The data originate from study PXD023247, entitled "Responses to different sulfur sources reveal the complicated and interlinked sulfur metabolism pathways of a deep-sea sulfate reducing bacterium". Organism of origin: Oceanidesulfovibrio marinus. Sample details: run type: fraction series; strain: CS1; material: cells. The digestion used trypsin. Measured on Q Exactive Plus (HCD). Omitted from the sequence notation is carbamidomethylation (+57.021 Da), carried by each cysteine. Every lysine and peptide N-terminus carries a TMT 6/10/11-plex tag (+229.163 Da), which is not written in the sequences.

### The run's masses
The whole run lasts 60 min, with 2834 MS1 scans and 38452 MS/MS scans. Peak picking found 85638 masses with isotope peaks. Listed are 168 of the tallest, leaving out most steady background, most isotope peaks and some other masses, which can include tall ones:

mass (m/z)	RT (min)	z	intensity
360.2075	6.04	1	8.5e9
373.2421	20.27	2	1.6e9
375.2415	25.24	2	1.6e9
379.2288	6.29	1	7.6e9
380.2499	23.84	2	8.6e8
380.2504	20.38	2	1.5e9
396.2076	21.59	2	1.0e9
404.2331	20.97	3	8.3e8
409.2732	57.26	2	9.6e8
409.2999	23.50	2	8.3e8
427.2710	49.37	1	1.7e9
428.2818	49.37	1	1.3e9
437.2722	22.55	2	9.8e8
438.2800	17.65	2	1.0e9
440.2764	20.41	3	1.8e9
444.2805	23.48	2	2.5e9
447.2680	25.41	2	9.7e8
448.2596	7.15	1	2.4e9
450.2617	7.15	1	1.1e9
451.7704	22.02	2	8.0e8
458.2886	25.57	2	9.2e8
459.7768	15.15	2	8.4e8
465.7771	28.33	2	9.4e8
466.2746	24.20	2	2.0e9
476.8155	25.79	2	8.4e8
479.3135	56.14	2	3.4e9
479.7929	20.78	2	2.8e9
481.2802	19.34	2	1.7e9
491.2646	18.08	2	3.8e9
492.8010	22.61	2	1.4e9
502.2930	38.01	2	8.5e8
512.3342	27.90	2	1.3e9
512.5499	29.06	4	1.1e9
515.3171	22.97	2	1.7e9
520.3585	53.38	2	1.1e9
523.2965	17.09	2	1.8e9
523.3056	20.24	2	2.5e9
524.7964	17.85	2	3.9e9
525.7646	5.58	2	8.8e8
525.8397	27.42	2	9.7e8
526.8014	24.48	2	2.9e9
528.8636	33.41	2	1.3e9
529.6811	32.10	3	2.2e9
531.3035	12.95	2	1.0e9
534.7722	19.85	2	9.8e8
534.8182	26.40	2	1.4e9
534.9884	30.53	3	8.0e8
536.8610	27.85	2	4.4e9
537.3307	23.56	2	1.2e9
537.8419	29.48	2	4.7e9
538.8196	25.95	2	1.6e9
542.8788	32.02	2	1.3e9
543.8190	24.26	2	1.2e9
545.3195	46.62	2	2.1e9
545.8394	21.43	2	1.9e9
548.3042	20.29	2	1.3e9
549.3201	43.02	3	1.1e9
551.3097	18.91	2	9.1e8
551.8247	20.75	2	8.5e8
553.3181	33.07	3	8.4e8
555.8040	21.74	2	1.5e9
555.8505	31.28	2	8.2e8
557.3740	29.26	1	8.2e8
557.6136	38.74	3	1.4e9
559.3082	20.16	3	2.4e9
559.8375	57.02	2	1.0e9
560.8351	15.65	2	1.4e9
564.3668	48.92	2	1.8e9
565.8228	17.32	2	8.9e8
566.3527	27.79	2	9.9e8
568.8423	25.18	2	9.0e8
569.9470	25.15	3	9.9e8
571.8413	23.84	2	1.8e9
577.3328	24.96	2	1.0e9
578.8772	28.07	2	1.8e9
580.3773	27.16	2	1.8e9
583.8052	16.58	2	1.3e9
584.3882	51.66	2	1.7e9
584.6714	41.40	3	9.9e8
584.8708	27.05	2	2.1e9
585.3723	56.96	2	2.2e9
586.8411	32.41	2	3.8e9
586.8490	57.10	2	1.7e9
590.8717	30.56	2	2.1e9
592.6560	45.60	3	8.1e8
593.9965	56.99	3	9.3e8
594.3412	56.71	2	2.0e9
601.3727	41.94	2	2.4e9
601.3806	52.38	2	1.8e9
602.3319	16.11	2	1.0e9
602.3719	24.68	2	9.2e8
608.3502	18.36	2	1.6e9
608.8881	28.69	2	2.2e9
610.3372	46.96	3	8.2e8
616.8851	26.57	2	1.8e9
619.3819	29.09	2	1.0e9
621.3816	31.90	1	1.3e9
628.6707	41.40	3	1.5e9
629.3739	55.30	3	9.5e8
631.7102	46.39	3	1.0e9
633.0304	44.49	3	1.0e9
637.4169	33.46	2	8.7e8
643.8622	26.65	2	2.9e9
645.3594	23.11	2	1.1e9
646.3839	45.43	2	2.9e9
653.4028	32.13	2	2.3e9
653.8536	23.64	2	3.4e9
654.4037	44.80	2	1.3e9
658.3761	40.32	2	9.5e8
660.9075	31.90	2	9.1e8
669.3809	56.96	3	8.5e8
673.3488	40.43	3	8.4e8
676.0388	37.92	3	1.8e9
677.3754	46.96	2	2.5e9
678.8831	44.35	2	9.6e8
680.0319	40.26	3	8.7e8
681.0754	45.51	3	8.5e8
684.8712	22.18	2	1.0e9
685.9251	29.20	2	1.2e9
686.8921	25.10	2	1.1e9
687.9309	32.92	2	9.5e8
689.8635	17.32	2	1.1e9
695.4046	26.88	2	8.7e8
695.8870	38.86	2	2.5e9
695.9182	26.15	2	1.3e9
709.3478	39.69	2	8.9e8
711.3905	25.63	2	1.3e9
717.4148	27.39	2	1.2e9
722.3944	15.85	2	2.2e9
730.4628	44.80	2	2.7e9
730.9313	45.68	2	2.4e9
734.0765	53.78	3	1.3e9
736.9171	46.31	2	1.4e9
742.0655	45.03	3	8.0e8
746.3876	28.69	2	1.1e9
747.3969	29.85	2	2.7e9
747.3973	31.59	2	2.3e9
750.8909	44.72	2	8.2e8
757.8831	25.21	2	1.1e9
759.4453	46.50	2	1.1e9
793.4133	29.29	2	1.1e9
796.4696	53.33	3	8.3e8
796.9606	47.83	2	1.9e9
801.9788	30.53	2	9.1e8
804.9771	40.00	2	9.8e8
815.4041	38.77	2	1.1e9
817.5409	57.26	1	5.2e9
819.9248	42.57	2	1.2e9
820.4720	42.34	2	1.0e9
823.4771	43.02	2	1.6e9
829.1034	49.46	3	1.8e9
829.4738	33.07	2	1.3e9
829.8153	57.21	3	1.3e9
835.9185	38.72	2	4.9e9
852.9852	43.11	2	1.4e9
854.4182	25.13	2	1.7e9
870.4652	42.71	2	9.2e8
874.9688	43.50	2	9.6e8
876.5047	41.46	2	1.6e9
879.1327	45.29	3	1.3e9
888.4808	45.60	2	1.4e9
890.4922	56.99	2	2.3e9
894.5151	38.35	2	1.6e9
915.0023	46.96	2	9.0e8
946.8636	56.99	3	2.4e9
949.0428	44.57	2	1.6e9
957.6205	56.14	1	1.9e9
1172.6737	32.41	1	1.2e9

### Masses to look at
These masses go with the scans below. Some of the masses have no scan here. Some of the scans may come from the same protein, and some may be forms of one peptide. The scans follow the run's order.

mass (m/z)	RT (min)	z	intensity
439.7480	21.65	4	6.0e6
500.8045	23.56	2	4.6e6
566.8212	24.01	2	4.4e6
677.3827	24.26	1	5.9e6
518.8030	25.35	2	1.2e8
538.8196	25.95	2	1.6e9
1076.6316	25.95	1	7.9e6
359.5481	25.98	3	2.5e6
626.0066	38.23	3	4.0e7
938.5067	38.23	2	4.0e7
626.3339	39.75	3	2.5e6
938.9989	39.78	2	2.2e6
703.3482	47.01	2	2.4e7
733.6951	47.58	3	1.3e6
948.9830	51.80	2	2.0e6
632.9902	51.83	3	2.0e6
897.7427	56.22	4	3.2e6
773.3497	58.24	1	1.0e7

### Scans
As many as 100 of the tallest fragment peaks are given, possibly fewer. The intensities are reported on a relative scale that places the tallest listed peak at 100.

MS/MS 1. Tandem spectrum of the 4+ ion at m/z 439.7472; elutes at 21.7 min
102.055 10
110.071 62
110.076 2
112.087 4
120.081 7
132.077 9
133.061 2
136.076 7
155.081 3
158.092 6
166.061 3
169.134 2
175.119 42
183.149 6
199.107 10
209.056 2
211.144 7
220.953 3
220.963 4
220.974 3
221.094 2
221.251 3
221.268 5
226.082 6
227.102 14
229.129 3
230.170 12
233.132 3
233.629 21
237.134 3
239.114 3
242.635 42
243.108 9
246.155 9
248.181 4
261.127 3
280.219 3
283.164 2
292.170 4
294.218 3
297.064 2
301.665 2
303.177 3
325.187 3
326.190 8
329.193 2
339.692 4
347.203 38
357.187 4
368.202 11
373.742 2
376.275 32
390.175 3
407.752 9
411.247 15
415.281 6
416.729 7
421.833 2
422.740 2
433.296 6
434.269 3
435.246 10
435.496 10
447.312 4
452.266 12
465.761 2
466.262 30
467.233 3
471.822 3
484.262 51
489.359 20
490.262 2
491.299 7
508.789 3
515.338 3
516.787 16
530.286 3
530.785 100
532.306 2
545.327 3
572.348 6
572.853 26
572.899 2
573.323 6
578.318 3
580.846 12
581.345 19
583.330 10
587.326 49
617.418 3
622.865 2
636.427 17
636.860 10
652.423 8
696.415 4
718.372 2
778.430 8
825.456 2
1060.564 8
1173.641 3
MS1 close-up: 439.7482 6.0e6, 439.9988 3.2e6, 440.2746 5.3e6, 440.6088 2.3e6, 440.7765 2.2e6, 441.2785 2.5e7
Best candidate: RYEGPVELVHTAR
Probability correct: 99%
Protein: 3'-5' exonuclease domain-containing protein 2 (DQK91_07355, A0A6P1ZJN1)
Ions assigned:
175.12  y1
246.16  y2
347.20  y3
484.26  y4
242.64  y4^2+
583.33  y5
292.17  y5^2+
696.42  y6
825.46  y7
339.69  b3^2+
368.20  b4^2+
416.73  b5^2+
466.26  b6^2+
1060.56  b7
530.79  b7^2+
1173.64  b8
587.33  b8^2+
636.86  b9^2+
158.09  y1-NH3
229.13  y2-NH3
329.19  y3-H2O
467.23  y4-NH3
233.63  y4-H2O^2+
283.16  y5-H2O^2+
532.31  b2-NH3
718.37  b4-NH3
578.32  b8-H2O^2+
435.25  precursor-H2O^4+
155.08  internal GP
237.13  internal VH
239.11  internal HT
102.06  imm. E
110.07  imm. H
112.09  imm. R-NH3
136.08  imm. Y
230.17  cleaved tag
435.50  precursor-H2O^4+ isotope

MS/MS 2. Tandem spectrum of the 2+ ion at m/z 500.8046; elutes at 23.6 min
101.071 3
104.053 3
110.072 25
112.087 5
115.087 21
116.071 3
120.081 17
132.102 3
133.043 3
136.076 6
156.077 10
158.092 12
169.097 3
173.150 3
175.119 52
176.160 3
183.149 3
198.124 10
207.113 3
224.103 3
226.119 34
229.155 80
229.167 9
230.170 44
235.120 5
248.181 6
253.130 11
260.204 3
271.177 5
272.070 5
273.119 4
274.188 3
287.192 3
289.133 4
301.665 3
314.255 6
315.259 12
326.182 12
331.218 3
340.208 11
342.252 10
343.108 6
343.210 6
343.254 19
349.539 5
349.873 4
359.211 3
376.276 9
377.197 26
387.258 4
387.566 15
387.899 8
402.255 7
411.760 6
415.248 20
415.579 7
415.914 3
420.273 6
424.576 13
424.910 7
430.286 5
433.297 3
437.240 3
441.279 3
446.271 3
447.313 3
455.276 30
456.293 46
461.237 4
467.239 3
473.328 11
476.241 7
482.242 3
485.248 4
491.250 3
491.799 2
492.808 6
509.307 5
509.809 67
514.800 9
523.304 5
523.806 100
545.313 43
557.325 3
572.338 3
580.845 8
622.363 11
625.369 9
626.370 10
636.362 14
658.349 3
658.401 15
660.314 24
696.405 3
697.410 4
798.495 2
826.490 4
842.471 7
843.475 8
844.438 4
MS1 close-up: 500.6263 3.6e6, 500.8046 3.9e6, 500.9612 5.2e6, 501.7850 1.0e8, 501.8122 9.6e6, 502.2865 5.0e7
Best candidate: ISDLPAR
Probability correct: 95%
Protein: diguanylate cyclase (E8L03_10610, A0ABX6NFI1)
Ions assigned:
175.12  y1
343.21  y3
456.29  y4
658.35  y6
343.25  b1
430.29  b2
545.31  b3
658.40  b4
826.49  b6
158.09  y1-NH3
326.18  y3-NH3
315.26  a1
798.50  a6
491.80  precursor-H2O^2+
112.09  imm. R-NH3
230.17  cleaved tag

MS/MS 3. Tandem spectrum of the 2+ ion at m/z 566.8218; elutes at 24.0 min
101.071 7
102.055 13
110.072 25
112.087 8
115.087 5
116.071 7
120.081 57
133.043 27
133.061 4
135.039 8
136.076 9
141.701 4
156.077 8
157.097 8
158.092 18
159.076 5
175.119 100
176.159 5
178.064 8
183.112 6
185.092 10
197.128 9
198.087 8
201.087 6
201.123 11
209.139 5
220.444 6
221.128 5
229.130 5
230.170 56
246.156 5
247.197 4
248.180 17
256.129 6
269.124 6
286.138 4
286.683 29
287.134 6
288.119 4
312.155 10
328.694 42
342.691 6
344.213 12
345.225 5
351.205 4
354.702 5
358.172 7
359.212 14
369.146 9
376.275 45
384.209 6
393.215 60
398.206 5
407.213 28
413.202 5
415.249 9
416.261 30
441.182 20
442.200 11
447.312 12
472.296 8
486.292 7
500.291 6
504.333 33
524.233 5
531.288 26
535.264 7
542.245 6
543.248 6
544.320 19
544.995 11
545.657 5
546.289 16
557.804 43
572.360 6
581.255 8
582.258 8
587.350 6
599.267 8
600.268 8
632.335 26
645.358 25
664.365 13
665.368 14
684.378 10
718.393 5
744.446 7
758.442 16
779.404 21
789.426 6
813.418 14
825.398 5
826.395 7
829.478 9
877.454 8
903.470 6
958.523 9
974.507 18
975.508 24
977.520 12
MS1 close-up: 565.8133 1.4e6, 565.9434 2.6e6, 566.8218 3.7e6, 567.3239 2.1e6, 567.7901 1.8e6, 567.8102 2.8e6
Best candidate: NAMVLAER
Probability correct: 99%
Protein: diguanylate cyclase (E8L03_10610, A0ABX6NFI1)
Ions assigned:
175.12  y1
587.35  y5
718.39  y6
789.43  y7
344.21  b1
415.25  b2
546.29  b3
645.36  b4
758.44  b5
829.48  b6
958.52  b7
158.09  y1-NH3
287.13  y2-NH3
358.17  y3-NH3
102.06  imm. E
112.09  imm. R-NH3
230.17  cleaved tag

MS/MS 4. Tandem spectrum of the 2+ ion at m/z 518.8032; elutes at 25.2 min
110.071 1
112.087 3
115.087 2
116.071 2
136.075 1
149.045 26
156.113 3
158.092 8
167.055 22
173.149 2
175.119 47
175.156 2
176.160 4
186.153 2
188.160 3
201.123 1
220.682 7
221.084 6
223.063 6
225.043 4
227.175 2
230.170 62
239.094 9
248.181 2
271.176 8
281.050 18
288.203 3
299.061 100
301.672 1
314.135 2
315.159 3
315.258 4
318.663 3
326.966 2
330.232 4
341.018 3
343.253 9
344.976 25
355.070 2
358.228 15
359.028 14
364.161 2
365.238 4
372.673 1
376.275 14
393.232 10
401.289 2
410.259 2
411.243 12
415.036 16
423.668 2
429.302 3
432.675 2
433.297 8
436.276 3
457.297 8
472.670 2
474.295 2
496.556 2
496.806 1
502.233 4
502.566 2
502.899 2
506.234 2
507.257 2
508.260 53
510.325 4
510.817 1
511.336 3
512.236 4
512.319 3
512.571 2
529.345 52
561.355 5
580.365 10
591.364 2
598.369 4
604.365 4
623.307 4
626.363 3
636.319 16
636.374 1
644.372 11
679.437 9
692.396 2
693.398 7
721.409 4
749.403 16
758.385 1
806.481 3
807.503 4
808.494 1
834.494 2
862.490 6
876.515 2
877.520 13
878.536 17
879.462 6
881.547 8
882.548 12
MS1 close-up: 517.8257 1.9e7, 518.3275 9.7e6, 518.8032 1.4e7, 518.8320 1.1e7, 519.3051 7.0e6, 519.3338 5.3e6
Best candidate: YDGALLR
Probability correct: 60%
Ions assigned:
175.12  y1
288.20  y2
401.29  y3
529.35  y5
644.37  y6
393.23  b1
508.26  b2
636.32  b4
749.40  b5
862.49  b6
158.09  y1-NH3
271.18  y2-NH3
512.32  y5-NH3
626.36  y6-H2O
365.24  a1
721.41  a5
834.49  a6
112.09  imm. R-NH3
136.08  imm. Y
230.17  cleaved tag

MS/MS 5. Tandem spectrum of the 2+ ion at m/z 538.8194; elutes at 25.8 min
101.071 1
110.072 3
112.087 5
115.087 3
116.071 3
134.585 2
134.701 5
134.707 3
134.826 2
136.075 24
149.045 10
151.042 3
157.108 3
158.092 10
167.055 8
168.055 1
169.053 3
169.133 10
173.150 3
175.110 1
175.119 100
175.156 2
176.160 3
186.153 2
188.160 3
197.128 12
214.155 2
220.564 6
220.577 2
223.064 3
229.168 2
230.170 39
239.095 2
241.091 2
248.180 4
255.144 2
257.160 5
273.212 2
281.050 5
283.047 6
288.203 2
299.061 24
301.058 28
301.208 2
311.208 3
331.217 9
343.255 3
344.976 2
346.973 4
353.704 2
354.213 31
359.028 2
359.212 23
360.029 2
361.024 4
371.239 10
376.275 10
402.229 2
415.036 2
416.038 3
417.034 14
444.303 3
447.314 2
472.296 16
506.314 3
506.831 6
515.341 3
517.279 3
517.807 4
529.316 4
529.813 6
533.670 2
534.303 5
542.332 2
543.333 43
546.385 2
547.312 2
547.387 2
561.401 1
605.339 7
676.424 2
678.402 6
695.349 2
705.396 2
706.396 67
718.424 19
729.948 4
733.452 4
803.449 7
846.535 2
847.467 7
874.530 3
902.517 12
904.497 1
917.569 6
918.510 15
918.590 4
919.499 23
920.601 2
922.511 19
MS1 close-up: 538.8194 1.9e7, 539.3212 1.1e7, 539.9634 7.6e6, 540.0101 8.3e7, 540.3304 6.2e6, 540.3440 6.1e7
Best candidate: ELAYPVR
Probability correct: 99%
Protein: Small ribosomal subunit protein bS6 (rpsF, A0A6P1ZKC4)
Ions assigned:
175.12  y1
371.24  y3
534.30  y4
605.34  y5
718.42  y6
359.21  b1
472.30  b2
543.33  b3
706.40  b4
803.45  b5
902.52  b6
157.11  y1-H2O
158.09  y1-NH3
257.16  y2-NH3
354.21  y3-NH3
517.28  y4-NH3
331.22  a1
444.30  a2
515.34  a3
678.40  a4
529.81  precursor-H2O^2+
169.13  internal PV-CO
197.13  internal PV
112.09  imm. R-NH3
136.08  imm. Y
230.17  cleaved tag

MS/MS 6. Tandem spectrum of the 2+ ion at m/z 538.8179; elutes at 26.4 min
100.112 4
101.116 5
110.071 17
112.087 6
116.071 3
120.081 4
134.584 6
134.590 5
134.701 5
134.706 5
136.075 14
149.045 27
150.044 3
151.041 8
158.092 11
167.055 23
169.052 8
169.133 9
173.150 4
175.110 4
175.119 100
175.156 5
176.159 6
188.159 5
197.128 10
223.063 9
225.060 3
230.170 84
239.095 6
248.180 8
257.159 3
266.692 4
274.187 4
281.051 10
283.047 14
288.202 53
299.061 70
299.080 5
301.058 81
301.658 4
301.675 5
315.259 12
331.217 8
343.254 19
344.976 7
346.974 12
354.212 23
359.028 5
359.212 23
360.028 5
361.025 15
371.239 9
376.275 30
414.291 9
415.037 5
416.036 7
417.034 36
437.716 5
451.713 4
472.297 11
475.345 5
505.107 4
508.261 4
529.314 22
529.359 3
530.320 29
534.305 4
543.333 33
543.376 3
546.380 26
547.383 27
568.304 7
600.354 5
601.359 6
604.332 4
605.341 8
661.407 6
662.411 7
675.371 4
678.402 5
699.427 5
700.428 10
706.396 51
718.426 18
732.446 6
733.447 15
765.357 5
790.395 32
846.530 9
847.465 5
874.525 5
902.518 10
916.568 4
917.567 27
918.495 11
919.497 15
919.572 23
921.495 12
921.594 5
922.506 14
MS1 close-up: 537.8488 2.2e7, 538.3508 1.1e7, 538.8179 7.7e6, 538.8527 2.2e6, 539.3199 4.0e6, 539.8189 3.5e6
Same precursor as scan 5. The peaks in common include that scan's b3, b4, b6, y1, y3, y4, y5 and y6.
Best candidate: ELAYPVR
Probability correct: 99%
Protein: Small ribosomal subunit protein bS6 (rpsF, A0A6P1ZKC4)
Ions assigned:
175.12  y1
274.19  y2
371.24  y3
534.31  y4
605.34  y5
718.43  y6
359.21  b1
472.30  b2
543.33  b3
706.40  b4
902.52  b6
158.09  y1-NH3
257.16  y2-NH3
354.21  y3-NH3
331.22  a1
678.40  a4
874.53  a6
112.09  imm. R-NH3
136.08  imm. Y
230.17  cleaved tag

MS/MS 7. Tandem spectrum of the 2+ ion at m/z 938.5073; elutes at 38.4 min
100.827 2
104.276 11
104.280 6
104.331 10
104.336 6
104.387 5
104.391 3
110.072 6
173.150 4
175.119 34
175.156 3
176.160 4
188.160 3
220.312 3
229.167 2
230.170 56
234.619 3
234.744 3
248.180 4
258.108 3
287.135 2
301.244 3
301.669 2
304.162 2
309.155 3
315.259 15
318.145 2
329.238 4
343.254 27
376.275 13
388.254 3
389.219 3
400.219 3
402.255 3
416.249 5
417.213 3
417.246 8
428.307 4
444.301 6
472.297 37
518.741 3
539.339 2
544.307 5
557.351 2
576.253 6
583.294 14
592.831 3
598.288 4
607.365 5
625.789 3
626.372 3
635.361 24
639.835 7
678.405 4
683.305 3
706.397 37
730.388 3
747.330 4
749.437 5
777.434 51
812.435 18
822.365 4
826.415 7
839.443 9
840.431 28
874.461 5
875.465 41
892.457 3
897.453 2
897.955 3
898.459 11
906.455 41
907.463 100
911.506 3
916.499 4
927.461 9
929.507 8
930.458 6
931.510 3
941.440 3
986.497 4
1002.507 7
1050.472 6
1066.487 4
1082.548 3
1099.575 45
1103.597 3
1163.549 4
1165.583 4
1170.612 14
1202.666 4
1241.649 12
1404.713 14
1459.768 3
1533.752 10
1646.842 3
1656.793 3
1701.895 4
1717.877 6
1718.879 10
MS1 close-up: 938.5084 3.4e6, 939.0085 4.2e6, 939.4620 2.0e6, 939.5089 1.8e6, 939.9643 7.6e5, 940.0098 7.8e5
Best candidate: LEYAAPGATVQELER
Probability correct: 99%
Protein: Small ribosomal subunit protein bS6 (rpsF, A0A6P1ZKC4)
Ions assigned:
175.12  y1
304.16  y2
417.25  y3
874.46  y7
1099.58  y10
1170.61  y11
1241.65  y12
1404.71  y13
1533.75  y14
343.25  b1
472.30  b2
635.36  b3
706.40  b4
777.43  b5
931.51  b7
1103.60  b9
1202.67  b10
1459.77  b12
1701.90  b14
287.14  y2-NH3
400.22  y3-NH3
1082.55  y10-NH3
315.26  a1
444.30  a2
607.37  a3
678.41  a4
749.44  a5
929.51  precursor-H2O^2+
230.17  cleaved tag

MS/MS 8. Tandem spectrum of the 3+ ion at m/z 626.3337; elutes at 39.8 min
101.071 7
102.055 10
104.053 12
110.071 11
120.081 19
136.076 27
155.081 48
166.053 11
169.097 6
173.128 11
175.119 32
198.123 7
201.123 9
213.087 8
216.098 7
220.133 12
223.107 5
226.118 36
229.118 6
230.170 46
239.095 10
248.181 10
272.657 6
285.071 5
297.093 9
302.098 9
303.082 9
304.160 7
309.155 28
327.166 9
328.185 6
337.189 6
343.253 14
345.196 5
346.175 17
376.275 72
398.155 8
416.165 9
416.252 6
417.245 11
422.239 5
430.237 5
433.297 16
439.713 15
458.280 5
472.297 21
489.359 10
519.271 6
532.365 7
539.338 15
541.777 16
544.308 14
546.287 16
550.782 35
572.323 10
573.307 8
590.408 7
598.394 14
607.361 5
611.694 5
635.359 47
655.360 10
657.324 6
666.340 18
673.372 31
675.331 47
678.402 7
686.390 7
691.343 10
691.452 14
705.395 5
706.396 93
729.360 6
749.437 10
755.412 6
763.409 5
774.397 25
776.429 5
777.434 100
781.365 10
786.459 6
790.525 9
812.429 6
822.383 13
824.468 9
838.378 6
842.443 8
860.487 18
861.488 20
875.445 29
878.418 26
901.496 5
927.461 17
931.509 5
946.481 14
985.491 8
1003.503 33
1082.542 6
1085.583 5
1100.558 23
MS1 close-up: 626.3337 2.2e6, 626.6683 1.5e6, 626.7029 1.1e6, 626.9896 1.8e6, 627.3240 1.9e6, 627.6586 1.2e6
Against scan 7, the neutral mass is about 0.98 Da heavier. Recurring here: scan 7's b2, b3, b4, b5, b7, y1, y2 and y3. Moved by the same mass: scan 7's y7 to 875.45, y10 to 1100.56.
Best candidate: LEYAAPGATVQ(deam)ELER
Probability correct: 99%
Protein: Small ribosomal subunit protein bS6 (rpsF, A0A6P1ZKC4)
Ions assigned:
175.12  y1
304.16  y2
417.25  y3
546.29  y4
675.33  y5
774.40  y6
875.45  y7
946.48  y8
1003.50  y9
1100.56  y10
550.78  y10^2+
343.25  b1
472.30  b2
635.36  b3
706.40  b4
777.43  b5
931.51  b7
657.32  y5-H2O
985.49  y9-H2O
1082.54  y10-H2O
541.78  y10-H2O^2+
1085.58  b9-H2O
607.36  a3
678.40  a4
749.44  a5
155.08  internal PG
169.10  internal AP
173.13  internal TV-CO
201.12  internal TV
226.12  internal APG
229.12  internal VQ(deam)
327.17  internal PGAT
102.06  imm. E
136.08  imm. Y
230.17  cleaved tag

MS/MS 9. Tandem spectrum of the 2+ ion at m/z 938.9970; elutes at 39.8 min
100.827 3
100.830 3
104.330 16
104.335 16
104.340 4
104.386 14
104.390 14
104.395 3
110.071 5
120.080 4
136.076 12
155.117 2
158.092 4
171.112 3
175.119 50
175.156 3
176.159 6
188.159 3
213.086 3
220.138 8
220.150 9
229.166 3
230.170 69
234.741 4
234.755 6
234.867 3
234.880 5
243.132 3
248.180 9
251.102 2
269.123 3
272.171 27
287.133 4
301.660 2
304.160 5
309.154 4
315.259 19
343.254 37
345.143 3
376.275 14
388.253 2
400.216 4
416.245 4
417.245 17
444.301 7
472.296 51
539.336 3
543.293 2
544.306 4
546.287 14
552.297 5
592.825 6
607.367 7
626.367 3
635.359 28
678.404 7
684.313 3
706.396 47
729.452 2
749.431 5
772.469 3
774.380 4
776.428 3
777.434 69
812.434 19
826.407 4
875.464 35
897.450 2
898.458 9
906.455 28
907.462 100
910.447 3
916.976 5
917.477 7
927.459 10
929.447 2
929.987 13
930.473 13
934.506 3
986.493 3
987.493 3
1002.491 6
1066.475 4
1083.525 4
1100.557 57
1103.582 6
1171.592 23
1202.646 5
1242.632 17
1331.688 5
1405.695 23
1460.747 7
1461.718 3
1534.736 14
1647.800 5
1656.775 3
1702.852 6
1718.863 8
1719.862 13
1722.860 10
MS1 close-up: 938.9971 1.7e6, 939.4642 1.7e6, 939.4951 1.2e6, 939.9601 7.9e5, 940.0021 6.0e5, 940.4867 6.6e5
The same neutral mass as scan 8, at another charge and at about the same time. The peaks in common include scan 8's b3, b4, b5, y1, y2, y3, y4 and y10.
Best candidate: LEYAAPGATVQ(deam)ELER
Probability correct: 99%
Protein: Small ribosomal subunit protein bS6 (rpsF, A0A6P1ZKC4)
Ions assigned:
175.12  y1
304.16  y2
417.25  y3
546.29  y4
1100.56  y10
1171.59  y11
1242.63  y12
1405.70  y13
1534.74  y14
343.25  b1
472.30  b2
635.36  b3
706.40  b4
777.43  b5
1103.58  b9
1460.75  b12
158.09  y1-NH3
287.13  y2-NH3
400.22  y3-NH3
1083.53  y10-NH3
315.26  a1
444.30  a2
607.37  a3
678.40  a4
929.99  precursor-H2O^2+
930.47  precursor-NH3^2+
243.13  internal EL
136.08  imm. Y
230.17  cleaved tag

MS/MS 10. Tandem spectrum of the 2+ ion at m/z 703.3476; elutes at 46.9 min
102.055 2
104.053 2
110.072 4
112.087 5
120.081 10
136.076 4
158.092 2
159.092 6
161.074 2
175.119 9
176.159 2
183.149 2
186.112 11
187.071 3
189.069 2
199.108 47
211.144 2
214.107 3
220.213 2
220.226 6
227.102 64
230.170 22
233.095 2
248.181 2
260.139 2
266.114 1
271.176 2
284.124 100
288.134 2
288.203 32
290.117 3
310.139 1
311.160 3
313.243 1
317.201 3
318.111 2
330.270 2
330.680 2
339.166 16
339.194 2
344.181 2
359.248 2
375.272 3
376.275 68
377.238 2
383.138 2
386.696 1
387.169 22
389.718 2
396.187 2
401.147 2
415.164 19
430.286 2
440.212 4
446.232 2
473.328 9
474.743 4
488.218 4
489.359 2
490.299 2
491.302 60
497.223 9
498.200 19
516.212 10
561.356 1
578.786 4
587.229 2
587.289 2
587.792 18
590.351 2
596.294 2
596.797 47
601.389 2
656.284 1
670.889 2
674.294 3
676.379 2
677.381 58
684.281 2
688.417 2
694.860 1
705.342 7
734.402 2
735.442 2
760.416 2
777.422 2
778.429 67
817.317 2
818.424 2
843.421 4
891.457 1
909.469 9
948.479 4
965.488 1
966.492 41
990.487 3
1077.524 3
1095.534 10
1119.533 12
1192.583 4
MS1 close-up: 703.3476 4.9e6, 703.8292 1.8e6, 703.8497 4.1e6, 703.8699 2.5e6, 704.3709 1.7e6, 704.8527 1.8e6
Best candidate: unknown

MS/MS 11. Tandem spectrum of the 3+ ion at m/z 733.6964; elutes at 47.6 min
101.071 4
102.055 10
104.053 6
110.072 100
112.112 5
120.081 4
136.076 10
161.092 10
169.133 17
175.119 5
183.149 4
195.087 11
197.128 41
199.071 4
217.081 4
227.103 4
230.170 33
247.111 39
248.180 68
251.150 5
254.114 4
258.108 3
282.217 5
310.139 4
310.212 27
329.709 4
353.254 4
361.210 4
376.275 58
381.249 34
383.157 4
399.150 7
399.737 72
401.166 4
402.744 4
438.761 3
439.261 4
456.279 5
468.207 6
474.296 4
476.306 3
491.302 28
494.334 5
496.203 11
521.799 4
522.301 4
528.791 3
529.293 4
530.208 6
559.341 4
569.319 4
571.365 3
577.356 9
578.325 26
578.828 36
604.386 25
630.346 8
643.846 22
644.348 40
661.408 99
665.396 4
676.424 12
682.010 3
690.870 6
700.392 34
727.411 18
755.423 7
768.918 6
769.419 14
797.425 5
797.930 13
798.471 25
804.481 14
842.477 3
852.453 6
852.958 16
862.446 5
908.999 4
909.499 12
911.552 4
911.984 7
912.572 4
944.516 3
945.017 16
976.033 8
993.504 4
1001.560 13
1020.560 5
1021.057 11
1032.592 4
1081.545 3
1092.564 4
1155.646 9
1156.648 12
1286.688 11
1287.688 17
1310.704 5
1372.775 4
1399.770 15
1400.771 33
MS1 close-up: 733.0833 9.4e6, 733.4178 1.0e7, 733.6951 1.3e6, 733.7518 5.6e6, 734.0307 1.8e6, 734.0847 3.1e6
Best candidate: FVTVQLDANYEPSSEEAA
Probability correct: 90%
Protein: Small ribosomal subunit protein bS6 (rpsF, A0A6P1ZKC4)
Ions assigned:
161.09  y2
476.31  b2
577.36  b3
676.42  b4
804.48  b5
1032.59  b7
401.17  y4-H2O
559.34  b3-H2O
101.07  imm. Q
102.06  imm. E
120.08  imm. F
136.08  imm. Y
230.17  cleaved tag

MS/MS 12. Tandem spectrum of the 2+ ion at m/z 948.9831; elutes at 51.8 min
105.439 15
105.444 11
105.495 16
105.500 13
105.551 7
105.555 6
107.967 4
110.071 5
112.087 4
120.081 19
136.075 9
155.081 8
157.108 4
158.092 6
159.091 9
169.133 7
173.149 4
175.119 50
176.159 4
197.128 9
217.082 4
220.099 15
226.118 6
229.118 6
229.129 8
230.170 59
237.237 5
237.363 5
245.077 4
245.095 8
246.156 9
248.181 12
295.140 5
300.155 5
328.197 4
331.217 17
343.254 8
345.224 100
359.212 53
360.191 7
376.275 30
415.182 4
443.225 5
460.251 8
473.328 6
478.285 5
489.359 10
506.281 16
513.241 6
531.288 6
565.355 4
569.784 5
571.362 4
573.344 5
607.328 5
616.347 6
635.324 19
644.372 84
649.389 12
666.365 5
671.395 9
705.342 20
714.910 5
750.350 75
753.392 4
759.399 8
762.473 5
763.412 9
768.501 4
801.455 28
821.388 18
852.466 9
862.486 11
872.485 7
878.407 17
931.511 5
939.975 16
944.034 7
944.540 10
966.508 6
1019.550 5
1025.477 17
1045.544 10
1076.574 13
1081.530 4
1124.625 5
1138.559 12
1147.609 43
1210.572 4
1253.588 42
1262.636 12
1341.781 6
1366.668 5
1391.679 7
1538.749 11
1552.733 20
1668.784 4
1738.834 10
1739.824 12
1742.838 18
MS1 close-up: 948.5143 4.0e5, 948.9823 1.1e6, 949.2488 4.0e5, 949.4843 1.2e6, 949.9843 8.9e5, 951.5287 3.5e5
Best candidate: EFEDAGFIDLADVAR
Probability correct: 99%
Protein: 3'-5' exonuclease domain-containing protein 2 (DQK91_07355, A0A6P1ZJN1)
Ions assigned:
175.12  y1
246.16  y2
345.22  y3
460.25  y4
531.29  y5
644.37  y6
759.40  y7
872.49  y8
1019.55  y9
1076.57  y10
1147.61  y11
1262.64  y12
1391.68  y13
1538.75  y14
359.21  b1
506.28  b2
635.32  b3
750.35  b4
821.39  b5
878.41  b6
1025.48  b7
1138.56  b8
1253.59  b9
1366.67  b10
1552.73  b12
157.11  y1-H2O
158.09  y1-NH3
229.13  y2-NH3
328.20  y3-NH3
443.23  y4-NH3
331.22  a1
478.29  a2
607.33  a3
939.98  precursor-H2O^2+
217.08  internal ED-CO
229.12  internal ID
245.08  internal ED
300.16  internal DLA
415.18  internal DLAD
112.09  imm. R-NH3
120.08  imm. F
230.17  cleaved tag
Likely also present: ATYTSVNDEQAIEAFNTLCLK [z=3] - y1 376.28, y2 489.36, y3 649.39, b4 666.37, y4 762.47, b6 852.47, b7 966.51, b8 1081.53, y7 1124.63, b9 1210.57

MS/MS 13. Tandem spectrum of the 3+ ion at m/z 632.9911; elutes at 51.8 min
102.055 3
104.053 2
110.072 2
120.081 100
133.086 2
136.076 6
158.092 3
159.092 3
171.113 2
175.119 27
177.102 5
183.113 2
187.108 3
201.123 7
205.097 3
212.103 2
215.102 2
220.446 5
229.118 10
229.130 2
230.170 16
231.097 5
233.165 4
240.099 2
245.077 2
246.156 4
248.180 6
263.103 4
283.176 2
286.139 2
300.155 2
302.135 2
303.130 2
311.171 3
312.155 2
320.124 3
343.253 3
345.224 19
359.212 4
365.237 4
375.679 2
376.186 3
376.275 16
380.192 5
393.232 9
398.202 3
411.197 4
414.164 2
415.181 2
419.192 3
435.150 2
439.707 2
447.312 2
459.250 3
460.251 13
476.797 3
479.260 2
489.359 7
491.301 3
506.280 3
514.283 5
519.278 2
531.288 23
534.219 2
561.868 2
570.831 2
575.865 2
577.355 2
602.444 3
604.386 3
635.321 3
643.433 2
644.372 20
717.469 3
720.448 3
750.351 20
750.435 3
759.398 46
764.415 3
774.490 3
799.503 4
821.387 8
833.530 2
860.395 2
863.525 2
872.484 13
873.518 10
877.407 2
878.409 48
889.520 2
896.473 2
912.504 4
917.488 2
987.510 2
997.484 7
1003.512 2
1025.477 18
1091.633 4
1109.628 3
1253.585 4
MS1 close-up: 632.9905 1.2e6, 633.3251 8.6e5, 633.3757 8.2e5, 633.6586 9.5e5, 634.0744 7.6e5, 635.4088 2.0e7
The same neutral mass as scan 12, at another charge and at about the same time. Shared peaks include that scan's y1, y2, y3, y4, y5, y6, y7 and y8.
Best candidate: EFEDAGFIDLADVAR
Probability correct: 99%
Protein: 3'-5' exonuclease domain-containing protein 2 (DQK91_07355, A0A6P1ZJN1)
Ions assigned:
175.12  y1
246.16  y2
345.22  y3
460.25  y4
531.29  y5
644.37  y6
759.40  y7
872.48  y8
359.21  b1
506.28  b2
635.32  b3
750.35  b4
821.39  b5
878.41  b6
1025.48  b7
1253.59  b9
158.09  y1-NH3
229.13  y2-NH3
860.40  b6-H2O
997.48  a7
171.11  internal VA
177.10  internal GF-CO
187.11  internal DV-CO
201.12  internal ID-CO
205.10  internal GF
215.10  internal DV
229.12  internal ID
245.08  internal ED
286.14  internal ADV
300.16  internal DLA
376.19  internal FID
415.18  internal DLAD
102.06  imm. E
120.08  imm. F
230.17  cleaved tag

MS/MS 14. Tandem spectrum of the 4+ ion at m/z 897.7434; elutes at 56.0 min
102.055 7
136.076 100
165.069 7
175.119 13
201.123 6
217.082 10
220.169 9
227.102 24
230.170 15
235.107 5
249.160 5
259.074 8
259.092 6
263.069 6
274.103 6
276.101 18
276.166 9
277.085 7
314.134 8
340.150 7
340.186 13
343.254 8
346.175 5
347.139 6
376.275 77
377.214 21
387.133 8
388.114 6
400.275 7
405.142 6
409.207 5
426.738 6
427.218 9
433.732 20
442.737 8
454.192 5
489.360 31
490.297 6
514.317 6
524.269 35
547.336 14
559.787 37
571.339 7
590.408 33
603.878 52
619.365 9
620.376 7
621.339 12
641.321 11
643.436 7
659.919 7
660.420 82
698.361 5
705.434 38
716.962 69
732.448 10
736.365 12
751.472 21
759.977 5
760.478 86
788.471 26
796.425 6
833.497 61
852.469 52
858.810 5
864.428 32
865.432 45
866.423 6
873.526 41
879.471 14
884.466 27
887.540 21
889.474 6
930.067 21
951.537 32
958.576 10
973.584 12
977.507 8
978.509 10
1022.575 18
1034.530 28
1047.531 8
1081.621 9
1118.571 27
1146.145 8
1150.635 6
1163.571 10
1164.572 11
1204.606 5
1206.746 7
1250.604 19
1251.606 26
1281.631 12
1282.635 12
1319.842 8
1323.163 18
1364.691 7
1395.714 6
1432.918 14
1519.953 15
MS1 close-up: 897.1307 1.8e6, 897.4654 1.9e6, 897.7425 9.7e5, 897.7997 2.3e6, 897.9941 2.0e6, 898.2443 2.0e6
Best candidate: KYETLLLLSPELSSEEM(ox)QAVM(ox)DTLK
Probability correct: 99%
Protein: Small ribosomal subunit protein bS6 (rpsF, A0A6P1ZKC4)
Ions assigned:
376.28  y1
489.36  y2
590.41  y3
705.43  y4
852.47  y5
426.74  y5^2+
951.54  y6
1022.58  y7
1150.64  y8
547.34  b5^2+
1206.75  b6
603.88  b6^2+
1319.84  b7
660.42  b7^2+
1432.92  b8
716.96  b8^2+
1519.95  b9
760.48  b9^2+
873.53  b11^2+
930.07  b12^2+
973.58  b13^2+
1081.62  b15^2+
1146.15  b16^2+
788.47  y5-CH4SO
887.54  y6-CH4SO
958.58  y7-CH4SO
751.47  b9-H2O^2+
201.12  internal LS
217.08  internal SE
227.10  internal PE
259.07  internal EM(ox)-H2O
259.09  internal EE
263.07  internal M(ox)D
276.10  internal M(ox)Q
277.09  internal EM(ox)
314.13  internal SPE
340.19  internal PEL
347.14  internal M(ox)QA
387.13  internal EM(ox)Q-H2O
405.14  internal EM(ox)Q
427.22  internal LSPE
102.06  imm. E
136.08  imm. Y
230.17  cleaved tag

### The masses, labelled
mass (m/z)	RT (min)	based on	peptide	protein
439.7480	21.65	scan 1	RYEGPVELVHTAR	3'-5' exonuclease domain-containing protein 2 (A0A6P1ZJN1)
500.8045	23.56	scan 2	ISDLPAR	diguanylate cyclase (A0ABX6NFI1)
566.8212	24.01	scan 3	NAMVLAER	diguanylate cyclase (A0ABX6NFI1)
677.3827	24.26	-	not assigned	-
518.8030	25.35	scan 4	YDGALLR (uncertain)	-
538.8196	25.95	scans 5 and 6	ELAYPVR	rpsF
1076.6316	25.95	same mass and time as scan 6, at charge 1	ELAYPVR	rpsF
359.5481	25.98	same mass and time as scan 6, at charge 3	ELAYPVR	rpsF
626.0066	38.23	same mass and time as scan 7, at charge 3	LEYAAPGATVQELER	rpsF
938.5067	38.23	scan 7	LEYAAPGATVQELER	rpsF
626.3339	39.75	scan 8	LEYAAPGATVQ(deam)ELER	rpsF
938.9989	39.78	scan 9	LEYAAPGATVQ(deam)ELER	rpsF
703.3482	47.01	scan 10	not assigned	-
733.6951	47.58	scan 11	FVTVQLDANYEPSSEEAA	rpsF
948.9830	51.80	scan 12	EFEDAGFIDLADVAR	3'-5' exonuclease domain-containing protein 2 (A0A6P1ZJN1)
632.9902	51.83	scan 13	EFEDAGFIDLADVAR	3'-5' exonuclease domain-containing protein 2 (A0A6P1ZJN1)
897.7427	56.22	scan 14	KYETLLLLSPELSSEEM(ox)QAVM(ox)DTLK	rpsF
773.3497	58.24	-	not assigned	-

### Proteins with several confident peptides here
- Scans 1, 12 and 13: 2 peptides of 3'-5' exonuclease domain-containing protein 2 (DQK91_07355, A0A6P1ZJN1). These scans cover residues 23-35 and 121-135 of its 204 residues.
- Scans 2 and 3: 2 peptides of diguanylate cyclase (E8L03_10610, A0ABX6NFI1). These scans cover residues 432-438 and 455-462 of its 534 residues.
- Scans 5, 6, 7, 8, 9, 11 and 14: 4 peptides of Small ribosomal subunit protein bS6 (rpsF, A0A6P1ZKC4). These scans cover residues 3-27, 47-53, 63-77 and 88-105 of its 105 residues.